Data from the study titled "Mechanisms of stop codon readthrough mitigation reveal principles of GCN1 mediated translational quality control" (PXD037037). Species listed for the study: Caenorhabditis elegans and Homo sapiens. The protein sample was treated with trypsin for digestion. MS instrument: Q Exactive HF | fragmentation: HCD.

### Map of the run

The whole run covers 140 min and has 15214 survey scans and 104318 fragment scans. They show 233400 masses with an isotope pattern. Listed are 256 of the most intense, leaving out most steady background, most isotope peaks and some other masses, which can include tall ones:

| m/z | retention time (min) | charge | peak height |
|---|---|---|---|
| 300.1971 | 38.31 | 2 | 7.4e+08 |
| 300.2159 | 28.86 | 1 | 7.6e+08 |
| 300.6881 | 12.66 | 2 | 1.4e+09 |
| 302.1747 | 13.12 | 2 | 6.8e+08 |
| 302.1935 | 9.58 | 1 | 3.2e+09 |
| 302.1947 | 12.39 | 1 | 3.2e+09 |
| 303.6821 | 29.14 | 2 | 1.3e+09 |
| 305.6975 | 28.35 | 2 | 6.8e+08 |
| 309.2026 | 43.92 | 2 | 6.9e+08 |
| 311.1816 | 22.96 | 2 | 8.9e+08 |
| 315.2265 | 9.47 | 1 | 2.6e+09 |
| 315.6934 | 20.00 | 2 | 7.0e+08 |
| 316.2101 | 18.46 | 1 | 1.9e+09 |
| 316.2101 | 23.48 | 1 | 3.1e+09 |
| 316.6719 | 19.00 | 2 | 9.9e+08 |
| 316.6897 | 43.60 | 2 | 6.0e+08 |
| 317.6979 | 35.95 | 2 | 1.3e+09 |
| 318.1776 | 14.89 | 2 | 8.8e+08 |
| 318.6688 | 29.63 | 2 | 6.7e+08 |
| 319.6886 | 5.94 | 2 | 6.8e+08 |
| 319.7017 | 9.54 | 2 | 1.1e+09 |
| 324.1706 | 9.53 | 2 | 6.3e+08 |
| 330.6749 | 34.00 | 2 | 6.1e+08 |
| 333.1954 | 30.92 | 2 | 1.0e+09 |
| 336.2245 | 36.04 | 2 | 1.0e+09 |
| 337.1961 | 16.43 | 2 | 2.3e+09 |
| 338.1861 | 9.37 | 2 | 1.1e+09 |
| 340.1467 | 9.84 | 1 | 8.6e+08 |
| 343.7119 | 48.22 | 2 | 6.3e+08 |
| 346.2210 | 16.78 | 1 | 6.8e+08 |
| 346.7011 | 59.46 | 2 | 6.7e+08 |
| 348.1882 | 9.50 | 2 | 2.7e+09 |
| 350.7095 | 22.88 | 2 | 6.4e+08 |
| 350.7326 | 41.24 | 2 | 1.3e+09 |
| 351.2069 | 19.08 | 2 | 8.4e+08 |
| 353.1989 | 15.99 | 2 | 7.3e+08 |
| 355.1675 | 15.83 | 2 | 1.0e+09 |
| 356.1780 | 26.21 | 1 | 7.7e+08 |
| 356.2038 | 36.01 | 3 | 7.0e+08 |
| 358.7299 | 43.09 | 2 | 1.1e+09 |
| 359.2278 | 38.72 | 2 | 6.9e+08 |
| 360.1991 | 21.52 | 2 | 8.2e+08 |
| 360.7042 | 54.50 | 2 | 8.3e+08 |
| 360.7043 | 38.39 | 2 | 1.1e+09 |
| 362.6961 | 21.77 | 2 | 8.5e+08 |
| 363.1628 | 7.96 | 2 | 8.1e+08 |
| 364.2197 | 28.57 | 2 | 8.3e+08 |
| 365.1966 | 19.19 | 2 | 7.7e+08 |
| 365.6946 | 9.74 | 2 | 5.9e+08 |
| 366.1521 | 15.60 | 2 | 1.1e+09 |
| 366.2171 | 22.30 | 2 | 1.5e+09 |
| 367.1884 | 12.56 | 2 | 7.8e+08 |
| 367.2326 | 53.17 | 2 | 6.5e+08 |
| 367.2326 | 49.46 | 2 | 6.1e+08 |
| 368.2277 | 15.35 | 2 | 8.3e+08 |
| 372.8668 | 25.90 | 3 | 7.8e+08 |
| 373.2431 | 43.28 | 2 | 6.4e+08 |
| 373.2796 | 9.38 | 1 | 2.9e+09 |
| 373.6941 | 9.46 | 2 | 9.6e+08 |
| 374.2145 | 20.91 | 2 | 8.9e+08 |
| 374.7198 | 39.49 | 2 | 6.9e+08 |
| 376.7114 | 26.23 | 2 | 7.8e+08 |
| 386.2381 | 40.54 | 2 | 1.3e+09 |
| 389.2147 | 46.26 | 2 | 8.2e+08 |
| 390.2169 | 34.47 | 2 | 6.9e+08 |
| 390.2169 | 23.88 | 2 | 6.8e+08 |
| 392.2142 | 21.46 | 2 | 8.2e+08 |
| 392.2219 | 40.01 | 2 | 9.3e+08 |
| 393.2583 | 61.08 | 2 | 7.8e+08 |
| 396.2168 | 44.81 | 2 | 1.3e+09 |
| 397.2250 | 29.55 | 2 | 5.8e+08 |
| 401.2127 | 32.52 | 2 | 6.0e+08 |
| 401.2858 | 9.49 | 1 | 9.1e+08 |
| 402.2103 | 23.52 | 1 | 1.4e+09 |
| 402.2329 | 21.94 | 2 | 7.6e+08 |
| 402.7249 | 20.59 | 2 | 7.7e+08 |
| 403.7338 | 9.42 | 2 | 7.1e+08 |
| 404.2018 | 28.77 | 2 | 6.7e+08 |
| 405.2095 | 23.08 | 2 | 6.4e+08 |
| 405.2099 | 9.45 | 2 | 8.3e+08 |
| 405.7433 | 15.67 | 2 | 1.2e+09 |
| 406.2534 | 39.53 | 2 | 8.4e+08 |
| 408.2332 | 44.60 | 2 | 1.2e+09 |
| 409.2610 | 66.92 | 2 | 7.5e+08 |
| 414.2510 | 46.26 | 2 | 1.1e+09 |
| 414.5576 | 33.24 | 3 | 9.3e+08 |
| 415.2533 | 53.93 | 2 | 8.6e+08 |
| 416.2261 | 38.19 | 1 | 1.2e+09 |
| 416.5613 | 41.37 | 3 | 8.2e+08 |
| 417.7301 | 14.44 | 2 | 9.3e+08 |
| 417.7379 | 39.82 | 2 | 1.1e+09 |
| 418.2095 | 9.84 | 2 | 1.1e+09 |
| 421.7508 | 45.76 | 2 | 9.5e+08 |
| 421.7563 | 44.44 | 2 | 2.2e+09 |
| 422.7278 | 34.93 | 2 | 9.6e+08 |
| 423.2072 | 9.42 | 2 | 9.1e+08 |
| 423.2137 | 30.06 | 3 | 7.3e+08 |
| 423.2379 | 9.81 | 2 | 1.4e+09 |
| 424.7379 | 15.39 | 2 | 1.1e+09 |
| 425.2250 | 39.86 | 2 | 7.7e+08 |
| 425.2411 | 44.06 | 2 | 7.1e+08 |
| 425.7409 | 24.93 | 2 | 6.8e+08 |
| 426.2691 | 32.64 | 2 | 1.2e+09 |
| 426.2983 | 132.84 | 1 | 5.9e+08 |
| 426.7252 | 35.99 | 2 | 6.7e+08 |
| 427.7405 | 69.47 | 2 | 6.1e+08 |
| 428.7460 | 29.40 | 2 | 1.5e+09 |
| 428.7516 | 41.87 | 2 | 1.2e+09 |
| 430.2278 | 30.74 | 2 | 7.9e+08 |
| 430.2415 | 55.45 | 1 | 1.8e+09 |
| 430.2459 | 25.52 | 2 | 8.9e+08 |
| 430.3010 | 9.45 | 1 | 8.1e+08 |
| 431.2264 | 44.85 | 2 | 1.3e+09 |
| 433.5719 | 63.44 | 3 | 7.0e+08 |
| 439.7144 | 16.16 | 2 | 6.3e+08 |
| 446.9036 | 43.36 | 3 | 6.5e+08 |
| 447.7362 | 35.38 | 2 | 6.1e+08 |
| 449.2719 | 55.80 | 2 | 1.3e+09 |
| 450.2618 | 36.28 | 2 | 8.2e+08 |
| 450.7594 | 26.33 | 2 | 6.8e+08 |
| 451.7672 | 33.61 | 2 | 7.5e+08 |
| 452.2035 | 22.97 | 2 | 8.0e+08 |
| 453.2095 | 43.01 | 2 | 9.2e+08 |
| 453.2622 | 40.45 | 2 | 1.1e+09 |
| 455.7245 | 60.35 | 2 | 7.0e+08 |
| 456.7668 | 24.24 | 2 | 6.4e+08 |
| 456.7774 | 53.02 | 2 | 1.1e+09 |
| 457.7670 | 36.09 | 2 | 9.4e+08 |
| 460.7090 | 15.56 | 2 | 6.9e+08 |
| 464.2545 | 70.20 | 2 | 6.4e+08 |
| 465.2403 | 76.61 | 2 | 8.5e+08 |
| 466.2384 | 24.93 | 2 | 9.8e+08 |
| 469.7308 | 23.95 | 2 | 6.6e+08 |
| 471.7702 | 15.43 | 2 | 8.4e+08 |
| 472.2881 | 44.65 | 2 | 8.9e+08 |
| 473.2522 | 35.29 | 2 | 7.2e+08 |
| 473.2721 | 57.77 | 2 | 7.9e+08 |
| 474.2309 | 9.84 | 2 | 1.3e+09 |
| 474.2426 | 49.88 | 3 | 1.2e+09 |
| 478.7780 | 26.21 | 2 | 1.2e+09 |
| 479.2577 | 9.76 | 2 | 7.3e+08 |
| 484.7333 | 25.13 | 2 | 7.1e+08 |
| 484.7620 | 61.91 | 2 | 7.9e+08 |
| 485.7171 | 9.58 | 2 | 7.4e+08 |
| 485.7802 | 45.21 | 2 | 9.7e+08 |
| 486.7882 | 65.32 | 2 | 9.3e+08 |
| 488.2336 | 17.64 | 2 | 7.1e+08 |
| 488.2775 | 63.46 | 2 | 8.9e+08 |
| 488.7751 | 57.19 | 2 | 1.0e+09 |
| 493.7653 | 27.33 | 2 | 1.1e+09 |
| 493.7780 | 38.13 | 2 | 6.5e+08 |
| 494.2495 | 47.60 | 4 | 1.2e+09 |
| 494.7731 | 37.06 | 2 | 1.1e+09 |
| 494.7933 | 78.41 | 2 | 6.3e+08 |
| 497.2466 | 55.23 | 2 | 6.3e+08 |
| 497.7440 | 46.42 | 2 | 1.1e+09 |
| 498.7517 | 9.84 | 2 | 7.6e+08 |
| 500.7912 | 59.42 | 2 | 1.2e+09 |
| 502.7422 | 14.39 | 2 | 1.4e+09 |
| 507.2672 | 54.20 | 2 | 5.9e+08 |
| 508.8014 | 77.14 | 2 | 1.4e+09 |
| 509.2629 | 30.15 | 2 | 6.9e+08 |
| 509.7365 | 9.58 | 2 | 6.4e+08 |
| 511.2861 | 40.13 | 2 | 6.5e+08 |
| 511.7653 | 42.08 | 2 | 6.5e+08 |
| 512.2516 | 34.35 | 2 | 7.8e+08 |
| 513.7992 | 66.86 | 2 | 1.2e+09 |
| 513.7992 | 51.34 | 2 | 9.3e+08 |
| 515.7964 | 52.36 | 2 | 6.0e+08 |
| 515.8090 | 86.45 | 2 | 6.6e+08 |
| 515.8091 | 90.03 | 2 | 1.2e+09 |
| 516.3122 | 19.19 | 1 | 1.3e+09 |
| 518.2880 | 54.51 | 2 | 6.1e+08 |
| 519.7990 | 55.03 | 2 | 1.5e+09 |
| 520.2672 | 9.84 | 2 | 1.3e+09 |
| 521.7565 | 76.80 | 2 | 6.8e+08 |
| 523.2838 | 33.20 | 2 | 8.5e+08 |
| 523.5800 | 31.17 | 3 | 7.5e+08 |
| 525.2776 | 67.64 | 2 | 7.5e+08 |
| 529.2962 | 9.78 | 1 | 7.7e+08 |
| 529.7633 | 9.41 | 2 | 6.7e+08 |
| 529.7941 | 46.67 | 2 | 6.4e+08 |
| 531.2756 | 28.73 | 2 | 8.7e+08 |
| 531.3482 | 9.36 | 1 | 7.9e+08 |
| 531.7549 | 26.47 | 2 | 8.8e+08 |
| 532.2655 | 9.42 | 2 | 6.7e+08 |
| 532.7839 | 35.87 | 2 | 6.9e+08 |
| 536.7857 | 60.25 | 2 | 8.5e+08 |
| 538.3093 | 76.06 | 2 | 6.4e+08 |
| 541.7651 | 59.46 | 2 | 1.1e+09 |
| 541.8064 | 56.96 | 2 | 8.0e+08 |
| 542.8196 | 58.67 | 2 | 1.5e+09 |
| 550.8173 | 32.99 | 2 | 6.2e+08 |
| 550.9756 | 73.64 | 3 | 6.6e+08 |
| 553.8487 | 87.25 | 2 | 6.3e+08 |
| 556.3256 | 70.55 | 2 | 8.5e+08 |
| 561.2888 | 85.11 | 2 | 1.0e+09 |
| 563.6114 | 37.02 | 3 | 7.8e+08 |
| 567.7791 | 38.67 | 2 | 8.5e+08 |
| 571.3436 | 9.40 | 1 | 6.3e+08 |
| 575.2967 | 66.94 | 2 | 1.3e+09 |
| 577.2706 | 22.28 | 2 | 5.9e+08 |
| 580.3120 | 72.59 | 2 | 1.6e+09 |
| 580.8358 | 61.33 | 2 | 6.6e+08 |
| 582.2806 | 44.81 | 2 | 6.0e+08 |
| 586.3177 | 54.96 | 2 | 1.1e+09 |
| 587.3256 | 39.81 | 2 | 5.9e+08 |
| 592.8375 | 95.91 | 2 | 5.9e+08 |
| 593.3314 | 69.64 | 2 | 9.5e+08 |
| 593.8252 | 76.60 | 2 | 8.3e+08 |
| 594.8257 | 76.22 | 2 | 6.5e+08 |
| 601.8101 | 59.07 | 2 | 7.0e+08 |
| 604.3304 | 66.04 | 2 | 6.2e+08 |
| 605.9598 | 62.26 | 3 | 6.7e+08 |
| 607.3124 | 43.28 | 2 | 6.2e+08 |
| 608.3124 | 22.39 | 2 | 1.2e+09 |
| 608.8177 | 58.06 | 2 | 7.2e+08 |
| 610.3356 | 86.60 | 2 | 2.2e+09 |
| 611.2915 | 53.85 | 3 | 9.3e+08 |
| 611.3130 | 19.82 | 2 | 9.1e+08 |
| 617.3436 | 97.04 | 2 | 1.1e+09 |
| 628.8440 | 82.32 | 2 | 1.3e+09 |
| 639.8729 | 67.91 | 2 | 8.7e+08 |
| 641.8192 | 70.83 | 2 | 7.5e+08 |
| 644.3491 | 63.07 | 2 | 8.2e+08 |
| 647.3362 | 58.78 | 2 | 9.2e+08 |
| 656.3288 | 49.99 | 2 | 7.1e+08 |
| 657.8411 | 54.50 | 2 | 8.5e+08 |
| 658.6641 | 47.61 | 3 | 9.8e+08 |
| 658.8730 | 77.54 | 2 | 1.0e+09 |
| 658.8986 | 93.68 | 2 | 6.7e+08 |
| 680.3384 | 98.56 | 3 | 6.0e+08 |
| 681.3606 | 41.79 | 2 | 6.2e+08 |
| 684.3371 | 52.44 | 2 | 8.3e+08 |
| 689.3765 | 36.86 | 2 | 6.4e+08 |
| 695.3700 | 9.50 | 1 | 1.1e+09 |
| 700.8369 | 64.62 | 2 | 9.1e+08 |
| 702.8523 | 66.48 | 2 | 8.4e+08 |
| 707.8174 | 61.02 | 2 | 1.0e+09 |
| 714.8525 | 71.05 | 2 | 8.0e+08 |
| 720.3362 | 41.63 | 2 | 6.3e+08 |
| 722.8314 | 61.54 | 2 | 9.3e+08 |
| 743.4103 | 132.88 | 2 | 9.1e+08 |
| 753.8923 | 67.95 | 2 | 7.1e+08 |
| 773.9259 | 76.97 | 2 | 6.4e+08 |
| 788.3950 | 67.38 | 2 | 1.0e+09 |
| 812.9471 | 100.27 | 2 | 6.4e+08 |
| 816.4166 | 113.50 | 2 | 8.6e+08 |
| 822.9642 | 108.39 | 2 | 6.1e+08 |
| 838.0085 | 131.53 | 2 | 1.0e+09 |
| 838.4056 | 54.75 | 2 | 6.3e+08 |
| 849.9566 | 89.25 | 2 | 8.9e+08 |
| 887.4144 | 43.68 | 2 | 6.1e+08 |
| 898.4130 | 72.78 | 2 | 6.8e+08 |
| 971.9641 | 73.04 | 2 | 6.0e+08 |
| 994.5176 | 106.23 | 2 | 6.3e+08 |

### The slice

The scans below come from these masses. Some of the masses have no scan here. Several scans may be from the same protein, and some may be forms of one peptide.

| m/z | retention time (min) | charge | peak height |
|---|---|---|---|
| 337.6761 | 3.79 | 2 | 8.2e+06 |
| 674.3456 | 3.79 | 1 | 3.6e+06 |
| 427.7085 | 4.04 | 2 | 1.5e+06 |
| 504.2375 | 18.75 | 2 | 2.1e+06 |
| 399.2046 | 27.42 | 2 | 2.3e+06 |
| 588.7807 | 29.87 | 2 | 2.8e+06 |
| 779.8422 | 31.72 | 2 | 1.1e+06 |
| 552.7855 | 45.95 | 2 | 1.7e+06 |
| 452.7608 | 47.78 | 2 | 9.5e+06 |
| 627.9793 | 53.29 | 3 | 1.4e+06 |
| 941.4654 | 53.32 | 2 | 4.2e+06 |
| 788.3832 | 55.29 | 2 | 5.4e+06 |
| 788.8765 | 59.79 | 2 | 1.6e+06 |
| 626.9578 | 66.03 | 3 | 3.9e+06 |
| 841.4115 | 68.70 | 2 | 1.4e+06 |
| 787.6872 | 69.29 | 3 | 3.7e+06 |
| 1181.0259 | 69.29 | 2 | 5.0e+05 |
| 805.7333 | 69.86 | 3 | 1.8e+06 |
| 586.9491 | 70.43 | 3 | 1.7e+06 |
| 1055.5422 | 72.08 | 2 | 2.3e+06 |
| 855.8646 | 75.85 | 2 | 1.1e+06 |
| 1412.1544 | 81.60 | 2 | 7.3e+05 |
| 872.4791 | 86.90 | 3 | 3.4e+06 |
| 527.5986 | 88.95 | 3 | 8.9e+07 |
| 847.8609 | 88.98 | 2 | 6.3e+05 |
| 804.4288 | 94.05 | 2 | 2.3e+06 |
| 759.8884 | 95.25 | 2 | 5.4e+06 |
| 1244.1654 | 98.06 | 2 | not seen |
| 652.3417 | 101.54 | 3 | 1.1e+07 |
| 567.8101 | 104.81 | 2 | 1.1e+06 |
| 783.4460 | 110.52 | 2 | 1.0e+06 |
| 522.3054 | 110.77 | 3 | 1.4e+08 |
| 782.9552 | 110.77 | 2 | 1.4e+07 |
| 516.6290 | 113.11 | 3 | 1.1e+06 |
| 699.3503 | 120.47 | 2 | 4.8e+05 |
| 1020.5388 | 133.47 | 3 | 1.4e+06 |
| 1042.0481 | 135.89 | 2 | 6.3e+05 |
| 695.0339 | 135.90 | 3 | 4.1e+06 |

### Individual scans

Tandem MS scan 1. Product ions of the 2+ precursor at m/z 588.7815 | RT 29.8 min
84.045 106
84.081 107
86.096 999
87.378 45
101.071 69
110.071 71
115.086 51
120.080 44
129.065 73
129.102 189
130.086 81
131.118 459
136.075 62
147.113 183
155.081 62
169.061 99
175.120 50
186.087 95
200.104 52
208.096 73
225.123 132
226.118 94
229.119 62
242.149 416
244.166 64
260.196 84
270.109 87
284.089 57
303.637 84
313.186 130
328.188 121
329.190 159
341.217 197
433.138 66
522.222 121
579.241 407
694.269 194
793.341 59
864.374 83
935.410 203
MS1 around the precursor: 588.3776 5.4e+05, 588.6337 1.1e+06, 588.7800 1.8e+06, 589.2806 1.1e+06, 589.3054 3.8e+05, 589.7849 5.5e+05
Top candidate: LQAAVDGP(+15.99)M(+15.99)DK - 75%
Protein: B-cell receptor-associated protein 31 (BCAP31, P51572, Homo sapiens), if the peptide is right
Explained peaks: 86.096 [imm L/I], 242.149 [b2], 579.241 [y5], 935.410 [y9], 694.269 [y6], 129.102 [y1-H2O], 147.113 [y1], 225.123 [b2-NH3], 313.186 [b3], 522.222 [y4], 84.081 [imm K-NH3], 84.045 [imm Q-NH3], 864.374 [y8], 130.086 [y1-NH3], 101.071 [imm Q], 433.138 [int. DGP(+15.99)M(+15.99)], 793.341 [y7], 200.104 [int. QA]

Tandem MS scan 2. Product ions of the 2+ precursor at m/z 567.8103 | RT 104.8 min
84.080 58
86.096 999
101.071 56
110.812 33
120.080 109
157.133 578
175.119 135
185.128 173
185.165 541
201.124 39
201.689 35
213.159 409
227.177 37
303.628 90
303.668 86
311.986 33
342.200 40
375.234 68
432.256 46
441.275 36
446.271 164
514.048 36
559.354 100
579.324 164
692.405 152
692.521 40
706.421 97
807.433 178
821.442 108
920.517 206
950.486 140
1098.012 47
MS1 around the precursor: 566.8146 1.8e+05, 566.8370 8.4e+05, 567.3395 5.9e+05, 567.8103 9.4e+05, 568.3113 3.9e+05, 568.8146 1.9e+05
Top candidate: ALEDFLASLR - 99%
Protein: Nesprin-2 (SYNE2, Q8WXH0, Homo sapiens)
Explained peaks: 86.096 [imm L/I], 157.133 [a2], 185.128 [b2], 446.271 [y4], 950.486 [y8], 175.119 [y1], 120.080 [imm F], 821.442 [y7], 559.354 [y5], 706.421 [y6], 375.234 [y3], 201.124 [int. SL]
Likely co-fragmented peptide: VLLDIFTGVR, 2+, precursor 566.84. Ions: 213.159 [b2], 432.256 [y4], 579.324 [y5], 692.405 [y6], 807.433 [y7], 920.517 [y8]

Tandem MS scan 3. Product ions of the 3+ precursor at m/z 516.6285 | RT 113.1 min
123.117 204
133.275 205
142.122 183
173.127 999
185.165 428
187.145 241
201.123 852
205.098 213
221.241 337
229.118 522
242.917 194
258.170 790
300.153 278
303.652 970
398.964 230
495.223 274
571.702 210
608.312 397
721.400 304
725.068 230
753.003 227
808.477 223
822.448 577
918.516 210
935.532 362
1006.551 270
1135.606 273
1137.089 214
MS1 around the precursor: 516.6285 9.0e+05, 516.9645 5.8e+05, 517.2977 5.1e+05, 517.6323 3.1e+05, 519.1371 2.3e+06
Top candidate: ISIVEALTLLN(-17.03)NHK - 35%; alternatively ISIVEALTLLNN(-17.03)HK - 35%
The peaks do not settle the modification site.
Protein: NADH dehydrogenase [ubiquinone] 1 alpha subcomplex assembly factor 4 (NDUFAF4, Q9P032, Homo sapiens), if the peptide is right
Explained peaks, taking the likeliest candidate: 173.127 [a2], 201.123 [b2], 822.448 [y7], 229.118 [int. VE], 608.312 [y5], 935.532 [y8], 721.400 [y6], 300.153 [int. VEA], 495.223 [y4], 1135.606 [y10], 1006.551 [y9], 918.516 [y8-NH3]

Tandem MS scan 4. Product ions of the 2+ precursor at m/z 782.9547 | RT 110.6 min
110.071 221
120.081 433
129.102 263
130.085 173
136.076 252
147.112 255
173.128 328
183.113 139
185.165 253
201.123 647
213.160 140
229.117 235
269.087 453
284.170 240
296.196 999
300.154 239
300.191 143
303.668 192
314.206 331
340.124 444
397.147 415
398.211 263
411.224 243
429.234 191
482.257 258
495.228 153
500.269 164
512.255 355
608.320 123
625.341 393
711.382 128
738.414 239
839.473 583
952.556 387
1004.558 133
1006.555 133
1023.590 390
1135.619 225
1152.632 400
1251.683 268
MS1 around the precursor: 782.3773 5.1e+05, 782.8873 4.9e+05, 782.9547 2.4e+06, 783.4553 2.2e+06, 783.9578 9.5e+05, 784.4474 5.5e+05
Top candidate: ISIVEALTLLNNHK - 99%
Protein: NADH dehydrogenase [ubiquinone] 1 alpha subcomplex assembly factor 4 (NDUFAF4, Q9P032, Homo sapiens)
Explained peaks: 296.196 [b3-H2O], 201.123 [b2], 839.473 [y7], 1152.632 [y10], 625.341 [y5], 1023.590 [y9], 952.556 [y8], 512.255 [y4], 314.206 [b3], 173.128 [a2], 1251.683 [y11], 129.102 [y1-H2O], 398.211 [y3], 147.112 [y1], 185.165 [int. IV-CO], 284.170 [y2], 738.414 [y6], 300.154 [int. VEA], 229.117 [int. VE], 1135.619 [y10-NH3], 110.071 [imm H], 429.234 [int. SIVE], 130.085 [y1-NH3], 495.228 [y4-NH3], 300.191 [int. SIV], 213.160 [int. IV], 183.113 [b2-H2O], 1006.555 [y9-NH3], 608.320 [y5-NH3]

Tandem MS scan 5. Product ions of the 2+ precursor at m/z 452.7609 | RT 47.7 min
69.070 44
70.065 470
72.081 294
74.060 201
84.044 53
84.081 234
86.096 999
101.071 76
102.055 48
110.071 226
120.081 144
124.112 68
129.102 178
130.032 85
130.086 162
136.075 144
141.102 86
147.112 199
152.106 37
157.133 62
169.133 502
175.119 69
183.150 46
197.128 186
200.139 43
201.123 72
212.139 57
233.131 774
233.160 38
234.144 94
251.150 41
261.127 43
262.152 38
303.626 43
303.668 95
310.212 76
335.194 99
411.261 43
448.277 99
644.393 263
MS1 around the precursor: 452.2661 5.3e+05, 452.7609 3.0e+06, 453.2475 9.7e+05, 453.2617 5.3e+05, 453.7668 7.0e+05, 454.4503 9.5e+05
Top candidate: M(+15.99)IPVLTSK - 99%
Protein: Calcium-transporting ATPase type 2C member 1 (ATP2C1, P98194, Homo sapiens)
Explained peaks: 86.096 [imm L/I], 233.131 [a2], 70.065 [imm P], 72.081 [imm V], 644.393 [y6], 84.081 [imm K-NH3], 74.060 [imm T], 147.112 [y1], 197.128 [b2-CH4SO], 129.102 [y1-H2O], 130.086 [y1-NH3], 448.277 [y4], 335.194 [y3], 234.144 [y2], 310.212 [int. IPV], 261.127 [b2], 411.261 [int. PVLT]

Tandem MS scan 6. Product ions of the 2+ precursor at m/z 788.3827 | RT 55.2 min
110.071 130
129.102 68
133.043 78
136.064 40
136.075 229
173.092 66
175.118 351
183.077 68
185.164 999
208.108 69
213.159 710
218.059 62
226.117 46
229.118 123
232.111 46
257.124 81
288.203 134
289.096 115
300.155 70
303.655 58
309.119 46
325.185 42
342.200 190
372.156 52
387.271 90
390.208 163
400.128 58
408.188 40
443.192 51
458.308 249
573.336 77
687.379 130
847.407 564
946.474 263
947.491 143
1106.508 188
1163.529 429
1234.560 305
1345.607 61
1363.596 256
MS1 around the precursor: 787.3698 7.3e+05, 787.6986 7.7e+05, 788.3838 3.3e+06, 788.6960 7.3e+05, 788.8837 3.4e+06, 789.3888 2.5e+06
Top candidate: IVEAGC(+57.02)VC(+57.02)NDAVIR - 99%
Protein: Calcium-transporting ATPase type 2C member 1 (ATP2C1, P98194, Homo sapiens)
Explained peaks: 185.164 [a2], 213.159 [b2], 847.407 [y7], 1163.529 [y10], 175.118 [y1], 1234.560 [y11], 946.474 [y8], 1363.596 [y12], 458.308 [y4], 342.200 [b3], 1106.508 [y9], 288.203 [y2], 687.379 [y6], 229.118 [int. VE], 289.096 [int. AGC(+57.02)], 387.271 [y3], 133.043 [imm C(cam)], 573.336 [y5], 300.155 [int. VEA], 218.059 [int. GC(+57.02)], 1345.607 [y12-H2O]

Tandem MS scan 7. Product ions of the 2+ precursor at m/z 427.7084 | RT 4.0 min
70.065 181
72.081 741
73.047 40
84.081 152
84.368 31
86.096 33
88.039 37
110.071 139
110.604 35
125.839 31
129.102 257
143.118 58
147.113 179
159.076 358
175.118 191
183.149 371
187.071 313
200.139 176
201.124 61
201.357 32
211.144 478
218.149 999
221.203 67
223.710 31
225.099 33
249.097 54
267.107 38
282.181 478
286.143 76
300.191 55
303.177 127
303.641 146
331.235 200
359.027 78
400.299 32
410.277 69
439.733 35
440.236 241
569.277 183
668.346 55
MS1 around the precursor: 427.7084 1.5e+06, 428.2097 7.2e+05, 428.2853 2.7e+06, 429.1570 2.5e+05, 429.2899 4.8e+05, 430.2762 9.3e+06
Top candidate: DAVEHQR - 98%
Protein: Kinectin (KTN1, Q86UP2, Homo sapiens)
Explained peaks: 72.081 [imm V], 159.076 [a2], 187.071 [b2], 440.236 [y3], 175.118 [y1], 569.277 [y4], 110.071 [imm H], 303.177 [y2], 286.143 [b3], 668.346 [y5], 88.039 [a1]

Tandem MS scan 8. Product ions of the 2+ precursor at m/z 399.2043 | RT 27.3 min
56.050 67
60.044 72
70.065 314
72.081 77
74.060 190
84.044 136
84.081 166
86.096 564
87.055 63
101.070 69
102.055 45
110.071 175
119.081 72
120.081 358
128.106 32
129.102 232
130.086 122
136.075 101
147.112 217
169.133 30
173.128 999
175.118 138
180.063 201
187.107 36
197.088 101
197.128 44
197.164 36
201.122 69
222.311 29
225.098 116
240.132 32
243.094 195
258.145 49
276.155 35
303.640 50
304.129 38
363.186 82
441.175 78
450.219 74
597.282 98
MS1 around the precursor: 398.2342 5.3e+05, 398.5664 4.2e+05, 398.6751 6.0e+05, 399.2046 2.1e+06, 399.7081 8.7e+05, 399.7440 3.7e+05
Top candidate: SIFSSEK - 90%
Protein: E3 SUMO-protein ligase RanBP2 (RANBP2, P49792, Homo sapiens)
Explained peaks: 173.128 [a2], 86.096 [imm L/I], 120.081 [imm F], 129.102 [y1-H2O], 147.112 [y1], 84.081 [imm K-NH3], 84.044 [imm E-H2O], 130.086 [y1-NH3], 597.282 [y5], 363.186 [y3], 450.219 [y4], 60.044 [a1], 201.122 [b2], 258.145 [y2-H2O], 102.055 [imm E], 276.155 [y2]

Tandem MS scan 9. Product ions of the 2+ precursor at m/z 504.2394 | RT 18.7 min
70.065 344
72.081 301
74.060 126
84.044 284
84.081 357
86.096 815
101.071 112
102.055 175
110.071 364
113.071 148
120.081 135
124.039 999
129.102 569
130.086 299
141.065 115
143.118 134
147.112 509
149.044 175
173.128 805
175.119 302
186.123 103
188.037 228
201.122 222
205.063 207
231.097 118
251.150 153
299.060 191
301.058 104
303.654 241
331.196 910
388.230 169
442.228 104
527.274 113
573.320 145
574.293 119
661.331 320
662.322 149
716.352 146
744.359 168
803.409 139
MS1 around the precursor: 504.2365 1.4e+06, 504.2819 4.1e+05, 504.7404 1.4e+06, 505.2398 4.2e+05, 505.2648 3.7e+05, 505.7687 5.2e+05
Top candidate: GM(+15.99)TELEPSK - 99%
Protein: Zinc transporter ZIP10 (SLC39A10, Q9ULF5, Homo sapiens)
Explained peaks: 331.196 [y3], 86.096 [imm L/I], 129.102 [y1-H2O], 147.112 [y1], 84.081 [imm K-NH3], 70.065 [imm P], 130.086 [y1-NH3], 84.044 [imm E-H2O], 205.063 [b2], 102.055 [imm E], 573.320 [y5], 803.409 [y7], 74.060 [imm T], 141.065 [b2-CH4SO], 442.228 [y4-H2O]

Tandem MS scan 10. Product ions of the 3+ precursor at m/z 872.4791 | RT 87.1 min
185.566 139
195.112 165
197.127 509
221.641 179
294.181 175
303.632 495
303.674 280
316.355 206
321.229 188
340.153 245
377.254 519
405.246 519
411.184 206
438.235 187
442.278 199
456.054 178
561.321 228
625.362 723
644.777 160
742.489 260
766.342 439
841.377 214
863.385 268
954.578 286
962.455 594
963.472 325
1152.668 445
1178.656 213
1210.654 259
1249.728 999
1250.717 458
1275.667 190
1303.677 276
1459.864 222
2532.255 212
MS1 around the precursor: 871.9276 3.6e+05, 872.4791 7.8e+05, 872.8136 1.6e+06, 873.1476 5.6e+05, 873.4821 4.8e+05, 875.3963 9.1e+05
Top candidate: VPPPPETPM(+15.99)PPPLPPTPDQVIVRK - 90%
Protein: Splicing factor 3A subunit 1 (SF3A1, Q15459, Homo sapiens)
Explained peaks: 1249.728 [y11], 625.362 [y11^2+], 962.455 [b9], 405.246 [int. PPPL], 197.127 [b2], 1152.668 [y10], 954.578 [y8], 742.489 [y6], 1459.864 [y13], 411.184 [int. PTPD], 294.181 [b3]

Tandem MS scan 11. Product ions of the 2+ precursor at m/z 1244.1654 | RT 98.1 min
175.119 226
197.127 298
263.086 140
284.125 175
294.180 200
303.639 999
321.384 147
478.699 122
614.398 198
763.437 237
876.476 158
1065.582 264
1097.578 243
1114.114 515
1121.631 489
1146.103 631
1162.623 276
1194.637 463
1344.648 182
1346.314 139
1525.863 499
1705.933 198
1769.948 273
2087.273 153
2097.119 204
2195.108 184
Compared with scan 10, this peptide measures about 128.10 Da lighter. Recurring here: that scan's b2 and b3. Shifted by that mass: scan 10's y6 to 614.398 (y5 here), y11 to 1121.631 (y10 here).
Top candidate: VPPPPETPM(+15.99)PPPLPPTPDQVIVR - 90%
Protein: Splicing factor 3A subunit 1 (SF3A1, Q15459, Homo sapiens)
Explained peaks: 1146.103 [y21^2+], 1525.863 [y14], 1121.631 [y10], 1194.637 [y22^2+], 197.127 [b2], 1769.948 [y16], 1065.582 [y20-CH4SO^2+], 1097.578 [y20^2+], 763.437 [y14^2+], 175.119 [y1], 2097.119 [y19], 294.180 [b3], 614.398 [y5], 876.476 [y16-H2O^2+]

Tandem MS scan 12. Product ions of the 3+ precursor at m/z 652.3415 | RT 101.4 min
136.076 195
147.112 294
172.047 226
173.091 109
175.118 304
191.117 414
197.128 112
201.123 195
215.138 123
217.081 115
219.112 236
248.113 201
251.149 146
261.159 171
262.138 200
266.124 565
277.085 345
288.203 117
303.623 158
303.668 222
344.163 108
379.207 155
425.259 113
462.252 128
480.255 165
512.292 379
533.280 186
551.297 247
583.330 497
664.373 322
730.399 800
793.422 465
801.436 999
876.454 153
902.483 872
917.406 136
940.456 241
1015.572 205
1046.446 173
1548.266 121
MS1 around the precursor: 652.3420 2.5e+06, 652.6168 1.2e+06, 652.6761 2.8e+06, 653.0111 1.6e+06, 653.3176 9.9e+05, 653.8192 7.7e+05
Top candidate: GAHLTALEM(+15.99)LTAFASHIR - 99%
Protein: Large ribosomal subunit protein mL53 (MRPL53, Q96EL3, Homo sapiens)
Explained peaks: 801.436 [y7], 902.483 [y8], 730.399 [y6], 266.124 [b3], 583.330 [y5], 793.422 [b8], 191.117 [int. AF-CO], 512.292 [y4], 277.085 [int. EM(+15.99)], 664.373 [b7], 175.118 [y1], 551.297 [b6], 940.456 [b9], 219.112 [int. AF], 1015.572 [y9], 248.113 [b3-H2O], 533.280 [b6-H2O], 480.255 [b5], 379.207 [b4], 876.454 [b9-CH4SO], 251.149 [int. HL], 215.138 [int. LT], 288.203 [y2], 425.259 [y3], 197.128 [int. LT-H2O], 173.091 [int. TA]

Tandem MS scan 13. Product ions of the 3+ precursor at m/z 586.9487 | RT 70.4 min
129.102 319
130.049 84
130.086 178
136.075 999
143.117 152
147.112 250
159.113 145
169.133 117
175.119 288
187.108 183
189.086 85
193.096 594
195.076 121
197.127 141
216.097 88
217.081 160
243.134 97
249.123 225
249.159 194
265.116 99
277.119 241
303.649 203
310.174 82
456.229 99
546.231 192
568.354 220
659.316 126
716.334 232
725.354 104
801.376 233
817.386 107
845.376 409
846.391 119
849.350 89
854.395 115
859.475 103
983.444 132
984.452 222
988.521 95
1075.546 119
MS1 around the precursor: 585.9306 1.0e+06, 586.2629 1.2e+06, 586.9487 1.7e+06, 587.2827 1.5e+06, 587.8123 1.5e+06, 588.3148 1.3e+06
Top candidate: MREELGELSEQFYK - 99%
Protein: Lon protease homolog 2, peroxisomal (LONP2, Q86WA8, Homo sapiens)
Explained peaks: 136.075 [imm Y], 845.376 [b7], 129.102 [y1-H2O], 147.112 [y1], 801.376 [y6], 716.334 [b6], 546.231 [b4], 130.086 [y1-NH3], 659.316 [b5], 817.386 [a7], 310.174 [y2]

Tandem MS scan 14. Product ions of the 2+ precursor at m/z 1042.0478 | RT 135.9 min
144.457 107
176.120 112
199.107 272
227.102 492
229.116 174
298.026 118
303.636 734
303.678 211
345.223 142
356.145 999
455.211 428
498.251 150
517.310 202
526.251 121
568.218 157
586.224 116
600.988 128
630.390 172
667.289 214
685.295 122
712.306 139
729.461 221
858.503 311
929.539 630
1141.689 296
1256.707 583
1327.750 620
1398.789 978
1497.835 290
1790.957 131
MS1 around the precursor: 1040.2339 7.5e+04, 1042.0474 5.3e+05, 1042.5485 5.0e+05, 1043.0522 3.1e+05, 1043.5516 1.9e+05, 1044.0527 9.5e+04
Top candidate: ETPEEVAADVLAEVITAAVR - 99%
Protein: A-kinase anchor protein 8 (AKAP8, O43823, Homo sapiens)
Explained peaks: 356.145 [int. PEE], 1398.789 [y14], 929.539 [y9], 1327.750 [y13], 1256.707 [y12], 227.102 [int. PE], 455.211 [int. PEEV], 858.503 [y8], 1141.689 [y11], 1497.835 [y15], 199.107 [int. TP], 729.461 [y7], 667.289 [b6-H2O], 517.310 [y5], 229.116 [int. EV], 630.390 [y6], 568.218 [b5-H2O], 345.223 [y3], 685.295 [b6], 526.251 [int. PEEVA], 586.224 [b5]

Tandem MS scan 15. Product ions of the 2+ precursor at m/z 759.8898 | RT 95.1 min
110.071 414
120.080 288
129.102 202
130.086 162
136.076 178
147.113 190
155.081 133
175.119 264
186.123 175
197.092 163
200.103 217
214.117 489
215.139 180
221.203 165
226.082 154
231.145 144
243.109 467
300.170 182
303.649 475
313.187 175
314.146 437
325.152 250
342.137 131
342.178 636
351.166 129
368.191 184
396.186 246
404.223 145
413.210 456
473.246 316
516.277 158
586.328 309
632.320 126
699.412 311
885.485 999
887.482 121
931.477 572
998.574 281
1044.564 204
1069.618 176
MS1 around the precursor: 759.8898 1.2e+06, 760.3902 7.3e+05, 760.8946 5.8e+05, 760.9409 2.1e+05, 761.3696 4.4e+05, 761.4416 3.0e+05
Top candidate: no peptide assigned

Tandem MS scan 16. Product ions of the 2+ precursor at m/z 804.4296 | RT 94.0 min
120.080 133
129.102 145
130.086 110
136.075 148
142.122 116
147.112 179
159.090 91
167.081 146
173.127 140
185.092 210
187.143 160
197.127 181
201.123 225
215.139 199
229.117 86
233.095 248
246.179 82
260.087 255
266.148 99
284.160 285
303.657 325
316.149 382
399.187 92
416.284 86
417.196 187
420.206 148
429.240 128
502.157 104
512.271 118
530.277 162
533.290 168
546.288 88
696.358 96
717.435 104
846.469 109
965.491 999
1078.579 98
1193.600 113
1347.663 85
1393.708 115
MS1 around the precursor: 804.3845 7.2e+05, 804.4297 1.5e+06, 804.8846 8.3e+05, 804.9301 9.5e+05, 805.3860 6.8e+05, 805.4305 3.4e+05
Top candidate: LTSLDIPATYLTGDK - 99%
Protein: RecQ-like DNA helicase BLM (BLM, P54132, Homo sapiens)
Explained peaks: 965.491 [y9], 316.149 [int. SLD], 284.160 [b3-H2O], 201.123 [int. SL], 215.139 [b2], 417.196 [int. TSLD], 197.127 [b2-H2O], 147.112 [y1], 533.290 [y5], 530.277 [b5], 187.143 [a2], 136.075 [imm Y], 420.206 [y4], 129.102 [y1-H2O], 173.127 [int. SL-CO], 512.271 [b5-H2O], 1393.708 [y13], 1193.600 [y11], 130.086 [y1-NH3], 1078.579 [y10], 696.358 [y6], 546.288 [int. PATYL], 229.117 [int. LD]

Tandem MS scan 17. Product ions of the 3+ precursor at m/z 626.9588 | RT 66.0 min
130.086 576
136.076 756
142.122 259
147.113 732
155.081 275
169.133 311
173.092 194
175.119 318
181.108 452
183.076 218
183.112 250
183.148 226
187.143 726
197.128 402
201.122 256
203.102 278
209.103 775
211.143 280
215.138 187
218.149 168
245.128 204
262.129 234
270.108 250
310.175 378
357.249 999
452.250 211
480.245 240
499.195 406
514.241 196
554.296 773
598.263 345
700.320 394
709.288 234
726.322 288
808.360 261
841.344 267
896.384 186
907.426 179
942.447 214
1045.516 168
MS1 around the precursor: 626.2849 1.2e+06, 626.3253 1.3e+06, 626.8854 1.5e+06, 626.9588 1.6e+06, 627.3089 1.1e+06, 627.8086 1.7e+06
Top candidate: no confident match

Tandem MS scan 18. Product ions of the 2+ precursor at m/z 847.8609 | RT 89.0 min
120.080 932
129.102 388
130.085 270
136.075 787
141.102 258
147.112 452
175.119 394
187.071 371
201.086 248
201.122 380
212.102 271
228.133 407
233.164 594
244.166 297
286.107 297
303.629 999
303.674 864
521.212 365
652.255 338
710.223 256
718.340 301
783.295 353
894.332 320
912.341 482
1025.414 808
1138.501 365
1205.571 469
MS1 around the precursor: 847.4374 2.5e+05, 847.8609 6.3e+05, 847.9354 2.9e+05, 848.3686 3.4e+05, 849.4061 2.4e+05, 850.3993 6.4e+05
Top candidate: GEAGQNLLEMMAC(+57.02)DR - 90%
Protein: E3 SUMO-protein ligase RanBP2 (RANBP2, P49792, Homo sapiens) (or a close relative)
Explained peaks: 1025.414 [y8], 912.341 [y7], 175.119 [y1], 187.071 [b2], 521.212 [y4], 1138.501 [y9], 783.295 [y6], 652.255 [y5], 894.332 [y7-H2O]

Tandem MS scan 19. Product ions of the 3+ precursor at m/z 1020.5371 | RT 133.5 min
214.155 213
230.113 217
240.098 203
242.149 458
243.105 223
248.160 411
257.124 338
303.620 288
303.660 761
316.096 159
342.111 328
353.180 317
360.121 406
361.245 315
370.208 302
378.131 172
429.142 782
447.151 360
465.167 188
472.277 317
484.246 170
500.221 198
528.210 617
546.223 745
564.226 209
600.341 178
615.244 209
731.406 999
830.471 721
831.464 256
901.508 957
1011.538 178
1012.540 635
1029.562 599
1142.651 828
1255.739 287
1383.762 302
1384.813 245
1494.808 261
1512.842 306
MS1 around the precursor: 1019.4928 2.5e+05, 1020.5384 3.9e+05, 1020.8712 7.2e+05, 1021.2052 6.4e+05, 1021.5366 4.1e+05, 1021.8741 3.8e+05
Top candidate: ETM(+15.99)SVSLNQTVTQLQQLLQAVNQQLTK - 90%
Protein: Kinectin (KTN1, Q86UP2, Homo sapiens)
Explained peaks: 731.406 [y6], 901.508 [y8], 1142.651 [y10], 546.223 [b5-H2O], 830.471 [y7], 1012.540 [y9-NH3], 1029.562 [y9], 242.149 [int. QL], 248.160 [y2], 360.121 [b3-H2O], 447.151 [b4-H2O], 257.124 [int. QQ], 472.277 [y4-NH3], 361.245 [y3], 370.208 [int. QLQ], 1255.739 [y11], 1494.808 [y13-NH3], 230.113 [int. QT], 214.155 [int. QL-CO], 564.226 [b5], 465.167 [b4], 1011.538 [y9-H2O], 600.341 [y5-NH3], 378.131 [b3]

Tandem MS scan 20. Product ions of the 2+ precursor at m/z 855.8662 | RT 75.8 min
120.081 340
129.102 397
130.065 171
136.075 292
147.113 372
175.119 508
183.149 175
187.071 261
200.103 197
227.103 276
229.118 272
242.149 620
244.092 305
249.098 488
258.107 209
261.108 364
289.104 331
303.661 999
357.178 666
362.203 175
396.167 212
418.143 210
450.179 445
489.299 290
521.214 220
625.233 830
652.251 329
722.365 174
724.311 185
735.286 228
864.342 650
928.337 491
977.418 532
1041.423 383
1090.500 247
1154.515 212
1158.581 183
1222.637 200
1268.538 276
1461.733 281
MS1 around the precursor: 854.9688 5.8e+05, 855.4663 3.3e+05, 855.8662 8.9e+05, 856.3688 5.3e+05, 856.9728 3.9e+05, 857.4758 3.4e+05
Compared with scan 18, the neutral mass is about 16.01 Da heavier. Recurring here: scan 18's b2, y1, y4 and y5. Shifted by that mass: scan 18's y7 to 928.337, y8 to 1041.423, y9 to 1154.515.
Top candidate: GEAGQNLLEM(+15.99)MAC(+57.02)DR - 95%
Protein: E3 SUMO-protein ligase RanBP2 (RANBP2, P49792, Homo sapiens) (or a close relative)
Explained peaks: 977.418 [y8-CH4SO], 175.119 [y1], 928.337 [y7], 450.179 [y3], 1041.423 [y8], 652.251 [y5], 1268.538 [y10], 187.071 [b2], 1090.500 [y9-CH4SO], 735.286 [y6-CH4SO], 521.214 [y4], 1154.515 [y9], 258.107 [b3]

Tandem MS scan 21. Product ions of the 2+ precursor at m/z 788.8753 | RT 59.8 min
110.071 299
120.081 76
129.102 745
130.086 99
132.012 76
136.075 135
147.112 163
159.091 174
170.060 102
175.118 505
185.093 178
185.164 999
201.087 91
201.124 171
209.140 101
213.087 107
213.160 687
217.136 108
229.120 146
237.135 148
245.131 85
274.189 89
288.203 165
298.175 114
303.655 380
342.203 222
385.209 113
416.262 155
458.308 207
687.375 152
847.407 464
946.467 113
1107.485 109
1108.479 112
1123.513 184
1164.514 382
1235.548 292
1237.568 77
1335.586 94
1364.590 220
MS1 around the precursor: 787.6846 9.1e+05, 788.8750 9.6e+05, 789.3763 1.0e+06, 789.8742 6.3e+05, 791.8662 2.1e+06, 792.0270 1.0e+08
Top candidate: no peptide assigned

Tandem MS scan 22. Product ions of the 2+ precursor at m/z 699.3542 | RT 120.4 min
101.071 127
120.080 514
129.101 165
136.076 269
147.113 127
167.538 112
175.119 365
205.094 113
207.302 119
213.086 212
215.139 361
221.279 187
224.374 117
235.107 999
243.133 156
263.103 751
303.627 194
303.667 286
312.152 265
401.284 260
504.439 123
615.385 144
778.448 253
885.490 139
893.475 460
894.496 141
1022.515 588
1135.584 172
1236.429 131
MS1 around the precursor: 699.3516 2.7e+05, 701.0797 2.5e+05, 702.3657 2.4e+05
Top candidate: DFIEDYVDILR - 90%
Protein: Bromodomain adjacent to zinc finger domain protein 1A (BAZ1A, Q9NRL2, Homo sapiens)
Explained peaks: 235.107 [a2], 263.103 [b2], 1022.515 [y8], 120.080 [imm F], 893.475 [y7], 175.119 [y1], 215.139 [int. IE-CO], 136.076 [imm Y], 401.284 [y3], 778.448 [y6], 1135.584 [y9], 243.133 [int. IE], 615.385 [y5]

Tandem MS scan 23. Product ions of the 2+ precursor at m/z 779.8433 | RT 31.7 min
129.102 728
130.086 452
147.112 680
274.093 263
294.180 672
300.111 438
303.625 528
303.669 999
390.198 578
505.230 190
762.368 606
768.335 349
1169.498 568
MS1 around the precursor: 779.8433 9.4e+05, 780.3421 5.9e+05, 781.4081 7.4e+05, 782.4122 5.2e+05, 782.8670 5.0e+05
Top candidate: C(+39.99)RPLEENTADNEK - 40%
Protein: E3 SUMO-protein ligase RanBP2 (RANBP2, P49792, Homo sapiens), if the peptide is right
Explained peaks: 129.102 [y1-H2O], 147.112 [y1], 390.198 [y3], 1169.498 [b10], 130.086 [y1-NH3], 300.111 [b2], 768.335 [b6], 505.230 [y4]

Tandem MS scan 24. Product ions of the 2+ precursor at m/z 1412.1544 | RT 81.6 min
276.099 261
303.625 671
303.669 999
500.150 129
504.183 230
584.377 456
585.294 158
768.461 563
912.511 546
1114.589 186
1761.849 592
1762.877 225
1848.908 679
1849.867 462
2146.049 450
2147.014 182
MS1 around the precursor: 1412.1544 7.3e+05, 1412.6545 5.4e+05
Top candidate: M(+15.99)QNNSSPSISPNTSFTSDGSPSPLGGIK - 90%
Protein: 5'-3' exoribonuclease 2 (XRN2, Q9H0D6, Homo sapiens)
Explained peaks: 1848.908 [y19], 1761.849 [y18], 768.461 [y8], 912.511 [y10], 584.377 [y6], 2146.049 [y22], 276.099 [b2], 504.183 [b4], 1114.589 [y12]

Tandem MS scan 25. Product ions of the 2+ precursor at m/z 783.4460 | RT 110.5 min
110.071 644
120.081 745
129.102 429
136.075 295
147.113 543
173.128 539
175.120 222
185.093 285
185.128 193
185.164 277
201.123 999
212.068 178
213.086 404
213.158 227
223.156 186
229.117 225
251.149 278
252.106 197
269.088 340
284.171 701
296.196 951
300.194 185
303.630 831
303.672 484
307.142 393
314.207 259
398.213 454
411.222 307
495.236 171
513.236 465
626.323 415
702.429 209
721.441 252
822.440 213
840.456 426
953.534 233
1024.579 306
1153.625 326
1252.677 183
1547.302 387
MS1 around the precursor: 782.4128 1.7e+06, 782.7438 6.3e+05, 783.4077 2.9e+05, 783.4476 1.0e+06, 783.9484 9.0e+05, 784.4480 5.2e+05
Relative to scan 4, the neutral mass is about 0.98 Da heavier. Recurring here: scan 4's b2, b3, y1, y2 and y3. Shifted by that mass: that scan's y4 to 513.236, y5 to 626.323, y7 to 840.456, y8 to 953.534, y9 to 1024.579.
Top candidate: ISIVEALTLLN(+0.98)NHK - 90%; alternatively ISIVEALTLLNN(+0.98)HK - 5%
The peaks do not settle the modification site.
Protein: NADH dehydrogenase [ubiquinone] 1 alpha subcomplex assembly factor 4 (NDUFAF4, Q9P032, Homo sapiens)
Explained peaks, taking the likeliest candidate: 201.123 [b2], 296.196 [b3-H2O], 284.171 [y2], 110.071 [imm H], 147.113 [y1], 173.128 [a2], 513.236 [y4], 398.213 [y3], 129.102 [y1-H2O], 840.456 [y7], 626.323 [y5], 1153.625 [y10], 1024.579 [y9], 185.164 [int. IV-CO], 314.207 [b3], 953.534 [y8], 213.158 [int. IV], 229.117 [int. VE], 822.440 [y7-H2O], 252.106 [int. NH], 185.128 [int. AL], 300.194 [int. SIV], 1252.677 [y11]

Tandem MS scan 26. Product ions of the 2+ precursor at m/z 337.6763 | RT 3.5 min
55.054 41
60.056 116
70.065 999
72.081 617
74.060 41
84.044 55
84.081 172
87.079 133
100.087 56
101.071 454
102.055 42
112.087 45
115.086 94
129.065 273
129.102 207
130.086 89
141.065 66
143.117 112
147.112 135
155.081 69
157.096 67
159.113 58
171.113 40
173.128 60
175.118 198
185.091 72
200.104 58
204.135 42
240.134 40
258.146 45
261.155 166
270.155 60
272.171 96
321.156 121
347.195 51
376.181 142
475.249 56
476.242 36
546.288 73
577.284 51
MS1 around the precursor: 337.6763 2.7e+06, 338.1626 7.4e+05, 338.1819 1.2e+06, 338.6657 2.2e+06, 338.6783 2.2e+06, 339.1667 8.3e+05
Top candidate: GAAVDGGK - 99%
Protein: B-cell receptor-associated protein 31 (BCAP31, P51572, Homo sapiens)
Explained peaks: 72.081 [imm V], 101.071 [a2], 129.065 [b2], 129.102 [y1-H2O], 84.081 [imm K-NH3], 261.155 [y3], 376.181 [y4], 147.112 [y1], 130.086 [y1-NH3], 546.288 [y6], 200.104 [b3], 475.249 [y5], 204.135 [y2]

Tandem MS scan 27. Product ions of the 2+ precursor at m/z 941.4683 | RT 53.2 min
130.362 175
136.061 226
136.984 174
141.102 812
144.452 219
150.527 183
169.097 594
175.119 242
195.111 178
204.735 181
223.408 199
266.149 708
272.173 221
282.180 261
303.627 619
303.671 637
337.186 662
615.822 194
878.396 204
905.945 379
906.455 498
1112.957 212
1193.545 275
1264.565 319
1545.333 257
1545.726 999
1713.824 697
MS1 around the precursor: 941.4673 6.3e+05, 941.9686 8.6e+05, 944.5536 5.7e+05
Top candidate: APPAPLAASEVTNSNSAER - 90%
Protein: Inner nuclear membrane protein Man1 (LEMD3, Q9Y2U8, Homo sapiens)
Explained peaks: 1545.726 [y15], 141.102 [a2], 266.149 [b3], 1713.824 [y17], 337.186 [b4], 169.097 [b2], 905.945 [y18^2+], 1264.565 [y12], 1193.545 [y11], 282.180 [int. APL], 175.119 [y1], 878.396 [y8], 195.111 [int. PP]

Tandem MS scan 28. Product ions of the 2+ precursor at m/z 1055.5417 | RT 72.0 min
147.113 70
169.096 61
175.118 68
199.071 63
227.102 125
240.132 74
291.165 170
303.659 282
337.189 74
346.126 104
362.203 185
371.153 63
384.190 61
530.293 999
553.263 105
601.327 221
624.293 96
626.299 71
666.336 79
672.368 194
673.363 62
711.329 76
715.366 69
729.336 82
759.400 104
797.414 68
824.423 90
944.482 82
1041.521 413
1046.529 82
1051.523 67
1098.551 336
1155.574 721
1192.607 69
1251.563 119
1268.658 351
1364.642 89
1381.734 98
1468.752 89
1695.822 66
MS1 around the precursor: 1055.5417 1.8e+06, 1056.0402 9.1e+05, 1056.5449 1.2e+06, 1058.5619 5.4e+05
Top candidate: ISASGPESLLGGPGGASAAPAAGSK - 99%
Protein: Inner nuclear membrane protein Man1 (LEMD3, Q9Y2U8, Homo sapiens)
Explained peaks: 530.293 [y6], 1155.574 [y15], 1041.521 [y13], 1268.658 [y16], 1098.551 [y14], 601.327 [y7], 672.368 [y8], 362.203 [y4], 291.165 [y3], 227.102 [int. PE], 759.400 [y9], 1381.734 [y17], 624.293 [b7-H2O], 824.423 [b9-H2O], 1046.529 [parent-H2O^2+], 944.482 [y12], 729.336 [b8], 711.329 [b8-H2O], 240.132 [int. AAP], 147.113 [y1], 371.153 [int. SGPE], 384.190 [int. PAAGS], 169.096 [int. AP]

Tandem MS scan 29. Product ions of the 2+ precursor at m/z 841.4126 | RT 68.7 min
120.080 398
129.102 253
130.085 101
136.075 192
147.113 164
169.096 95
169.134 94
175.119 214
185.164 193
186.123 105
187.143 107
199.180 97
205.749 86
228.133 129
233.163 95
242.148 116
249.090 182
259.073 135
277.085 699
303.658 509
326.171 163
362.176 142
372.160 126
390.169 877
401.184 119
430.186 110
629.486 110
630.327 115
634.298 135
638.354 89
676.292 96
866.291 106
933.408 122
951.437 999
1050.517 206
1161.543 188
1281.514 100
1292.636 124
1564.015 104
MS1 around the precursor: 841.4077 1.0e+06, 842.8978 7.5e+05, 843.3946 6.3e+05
Top candidate: M(+15.99)EIIQVPGYTQEEK selected as M+1 - 90%
Protein: Lon protease homolog 2, peroxisomal (LONP2, Q86WA8, Homo sapiens)
Explained peaks: 951.437 [y8], 390.169 [b3], 277.085 [b2], 129.102 [y1-H2O], 1050.517 [y9], 136.075 [imm Y], 1161.543 [y10-NH3], 249.090 [a2], 147.113 [y1], 326.171 [b3-CH4SO], 362.176 [a3], 634.298 [y5], 259.073 [b2-H2O], 228.133 [int. QV], 372.160 [b3-H2O], 242.148 [int. IQ], 130.085 [y1-NH3], 676.292 [int. PGYTQE]

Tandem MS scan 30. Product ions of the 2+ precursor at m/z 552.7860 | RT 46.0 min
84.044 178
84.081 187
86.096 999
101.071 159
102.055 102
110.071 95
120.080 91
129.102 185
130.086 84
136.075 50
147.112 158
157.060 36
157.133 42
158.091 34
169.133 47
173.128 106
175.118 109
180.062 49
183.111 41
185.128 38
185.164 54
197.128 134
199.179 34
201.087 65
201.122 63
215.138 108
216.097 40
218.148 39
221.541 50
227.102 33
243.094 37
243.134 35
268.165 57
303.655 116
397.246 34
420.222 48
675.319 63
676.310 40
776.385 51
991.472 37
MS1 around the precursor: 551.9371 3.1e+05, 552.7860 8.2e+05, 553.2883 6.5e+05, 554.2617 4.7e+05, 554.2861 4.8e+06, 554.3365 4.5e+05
Top candidate: ISQLQDSWK - 99%
Protein: Nesprin-2 (SYNE2, Q8WXH0, Homo sapiens)
Explained peaks: 86.096 [imm L/I], 84.081 [imm K-NH3], 129.102 [y1-H2O], 84.044 [imm Q-NH3], 101.071 [imm Q], 147.112 [y1], 173.128 [a2], 130.086 [y1-NH3], 201.122 [b2], 776.385 [y6], 420.222 [y3], 183.111 [b2-H2O], 216.097 [int. SQ], 991.472 [y8]

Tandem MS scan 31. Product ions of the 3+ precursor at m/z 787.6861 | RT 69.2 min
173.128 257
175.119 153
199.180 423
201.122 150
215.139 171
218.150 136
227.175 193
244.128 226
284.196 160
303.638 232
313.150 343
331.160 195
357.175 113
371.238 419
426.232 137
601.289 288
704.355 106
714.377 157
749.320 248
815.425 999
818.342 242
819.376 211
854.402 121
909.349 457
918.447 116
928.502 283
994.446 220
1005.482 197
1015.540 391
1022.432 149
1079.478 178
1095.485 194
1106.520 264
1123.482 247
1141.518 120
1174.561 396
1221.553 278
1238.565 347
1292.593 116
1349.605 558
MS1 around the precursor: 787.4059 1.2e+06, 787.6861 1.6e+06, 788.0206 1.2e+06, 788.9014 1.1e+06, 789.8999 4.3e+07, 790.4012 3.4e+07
Top candidate: ERFDSNC(+57.02)ITPGTEFM(+15.99)DNLAK - 90%
Protein: 5'-3' exoribonuclease 2 (XRN2, Q9H0D6, Homo sapiens)
Explained peaks: 909.349 [b7], 1238.565 [y11], 1221.553 [y11-NH3], 749.320 [b6], 1123.482 [b9], 1095.485 [a9], 201.122 [y2-NH3], 1022.432 [b8], 218.150 [y2], 854.402 [y7], 1141.518 [y10], 357.175 [int. TPGT]

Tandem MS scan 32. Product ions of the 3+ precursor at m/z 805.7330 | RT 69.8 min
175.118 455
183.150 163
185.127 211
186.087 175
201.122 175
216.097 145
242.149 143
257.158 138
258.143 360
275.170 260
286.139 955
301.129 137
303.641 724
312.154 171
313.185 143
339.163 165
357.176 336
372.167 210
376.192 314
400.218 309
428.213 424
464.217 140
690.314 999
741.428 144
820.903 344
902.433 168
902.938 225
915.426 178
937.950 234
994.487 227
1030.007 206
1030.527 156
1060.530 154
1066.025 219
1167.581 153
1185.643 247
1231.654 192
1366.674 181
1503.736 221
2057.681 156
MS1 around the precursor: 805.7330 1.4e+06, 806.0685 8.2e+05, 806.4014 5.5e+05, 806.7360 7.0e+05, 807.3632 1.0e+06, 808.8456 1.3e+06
Top candidate: DGLAALAYHAGLSDSARDEVQQK - 90%
Protein: RecQ-like DNA helicase BLM (BLM, P54132, Homo sapiens)
Explained peaks: 286.139 [b3], 428.213 [b5], 258.143 [a3], 820.903 [y15^2+], 357.176 [b4], 400.218 [a5], 275.170 [y2], 937.950 [y17^2+], 994.487 [y18^2+], 902.938 [y16^2+ M+1], 1503.736 [y14], 372.167 [int. AYH], 1030.007 [y19^2+], 902.433 [y16^2+], 339.163 [b4-H2O], 1060.530 [y9], 242.149 [int. GLA], 313.185 [int. GLAA], 257.158 [y2-H2O]

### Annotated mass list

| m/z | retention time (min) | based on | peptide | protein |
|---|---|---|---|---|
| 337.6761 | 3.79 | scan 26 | GAAVDGGK | BCAP31 |
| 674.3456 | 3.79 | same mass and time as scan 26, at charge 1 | GAAVDGGK | BCAP31 |
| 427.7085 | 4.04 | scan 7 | DAVEHQR | KTN1 |
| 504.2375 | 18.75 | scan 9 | GM(+15.99)TELEPSK | SLC39A10 |
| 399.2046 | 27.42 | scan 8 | SIFSSEK | RANBP2 |
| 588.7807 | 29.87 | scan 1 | LQAAVDGP(+15.99)M(+15.99)DK (uncertain) | BCAP31, if the peptide is right |
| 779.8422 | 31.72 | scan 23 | C(+39.99)RPLEENTADNEK (only a guess) | RANBP2, if the peptide is right |
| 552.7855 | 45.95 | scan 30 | ISQLQDSWK | SYNE2 |
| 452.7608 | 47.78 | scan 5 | M(+15.99)IPVLTSK | ATP2C1 |
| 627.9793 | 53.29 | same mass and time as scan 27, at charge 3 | APPAPLAASEVTNSNSAER | LEMD3 |
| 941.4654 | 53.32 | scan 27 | APPAPLAASEVTNSNSAER | LEMD3 |
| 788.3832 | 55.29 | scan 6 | IVEAGC(+57.02)VC(+57.02)NDAVIR | ATP2C1 |
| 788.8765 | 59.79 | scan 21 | unlabelled | - |
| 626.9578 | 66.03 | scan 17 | unlabelled | - |
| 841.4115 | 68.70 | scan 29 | M(+15.99)EIIQVPGYTQEEK selected as M+1 | LONP2 |
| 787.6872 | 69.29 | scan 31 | ERFDSNC(+57.02)ITPGTEFM(+15.99)DNLAK | XRN2 |
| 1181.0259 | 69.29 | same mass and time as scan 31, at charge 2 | ERFDSNC(+57.02)ITPGTEFM(+15.99)DNLAK | XRN2 |
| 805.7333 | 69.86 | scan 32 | DGLAALAYHAGLSDSARDEVQQK | BLM |
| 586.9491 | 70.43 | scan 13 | MREELGELSEQFYK | LONP2 |
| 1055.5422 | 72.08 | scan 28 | ISASGPESLLGGPGGASAAPAAGSK | LEMD3 |
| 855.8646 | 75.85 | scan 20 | GEAGQNLLEM(+15.99)MAC(+57.02)DR | RANBP2 (or a close relative) |
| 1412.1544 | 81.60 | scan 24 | M(+15.99)QNNSSPSISPNTSFTSDGSPSPLGGIK | XRN2 |
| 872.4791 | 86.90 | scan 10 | VPPPPETPM(+15.99)PPPLPPTPDQVIVRK | SF3A1 |
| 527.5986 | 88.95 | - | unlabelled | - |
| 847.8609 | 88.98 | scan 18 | GEAGQNLLEMMAC(+57.02)DR | RANBP2 (or a close relative) |
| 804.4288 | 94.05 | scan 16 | LTSLDIPATYLTGDK | BLM |
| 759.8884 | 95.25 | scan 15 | unlabelled | - |
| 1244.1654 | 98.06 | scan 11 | VPPPPETPM(+15.99)PPPLPPTPDQVIVR | SF3A1 |
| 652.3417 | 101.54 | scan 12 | GAHLTALEM(+15.99)LTAFASHIR | MRPL53 |
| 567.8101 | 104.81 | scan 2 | ALEDFLASLR | SYNE2 |
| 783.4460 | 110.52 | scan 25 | ISIVEALTLLN(+0.98)NHK (site uncertain) | NDUFAF4 |
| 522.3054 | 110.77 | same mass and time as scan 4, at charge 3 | ISIVEALTLLNNHK | NDUFAF4 |
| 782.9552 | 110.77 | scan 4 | ISIVEALTLLNNHK | NDUFAF4 |
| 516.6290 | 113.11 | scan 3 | ISIVEALTLLN(-17.03)NHK (only a guess) | NDUFAF4, if the peptide is right |
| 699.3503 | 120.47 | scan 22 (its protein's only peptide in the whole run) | DFIEDYVDILR | BAZ1A (rests on one peptide) |
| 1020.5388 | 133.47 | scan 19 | ETM(+15.99)SVSLNQTVTQLQQLLQAVNQQLTK | KTN1 |
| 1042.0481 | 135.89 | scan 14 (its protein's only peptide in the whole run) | ETPEEVAADVLAEVITAAVR | AKAP8 (rests on one peptide) |
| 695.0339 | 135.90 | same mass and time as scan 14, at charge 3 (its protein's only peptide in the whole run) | ETPEEVAADVLAEVITAAVR | AKAP8 (rests on one peptide) |

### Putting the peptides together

- Scans 2 and 30: 2 peptides of Nesprin-2 (SYNE2, Q8WXH0, Homo sapiens). These scans cover residues 1324-1333 and 5784-5792 of its 6885 residues.
- Scans 5 and 6: 2 peptides of Calcium-transporting ATPase type 2C member 1 (ATP2C1, P98194, Homo sapiens). These scans cover residues 17-24 and 404-417 of its 919 residues.
- Scans 7 and 19: 2 peptides of Kinectin (KTN1, Q86UP2, Homo sapiens). These scans cover residues 1020-1026 and 1322-1348 of its 1357 residues.
- Scans 8, 18 and 20: 2 peptides of E3 SUMO-protein ligase RanBP2 (RANBP2, P49792, Homo sapiens). These scans cover residues 336-350 and 2523-2529 of its 3224 residues. 1 of the peptides could also come from a close relative. Scan 23 may belong here too.
- Scans 10 and 11: 2 peptides of Splicing factor 3A subunit 1 (SF3A1, Q15459, Homo sapiens). These scans cover residues 368-391 of its 793 residues.
- Scans 13 and 29: 2 peptides of Lon protease homolog 2, peroxisomal (LONP2, Q86WA8, Homo sapiens). These scans cover residues 139-152 and 505-518 of its 852 residues.
- Scans 16 and 32: 2 peptides of RecQ-like DNA helicase BLM (BLM, P54132, Homo sapiens). These scans cover residues 727-741 and 911-933 of its 1417 residues.
- Scans 24 and 31: 2 peptides of 5'-3' exoribonuclease 2 (XRN2, Q9H0D6, Homo sapiens). These scans cover residues 153-172 and 466-493 of its 950 residues.
- Scans 27 and 28: 2 peptides of Inner nuclear membrane protein Man1 (LEMD3, Q9Y2U8, Homo sapiens). These scans cover residues 110-134 and 172-190 of its 911 residues.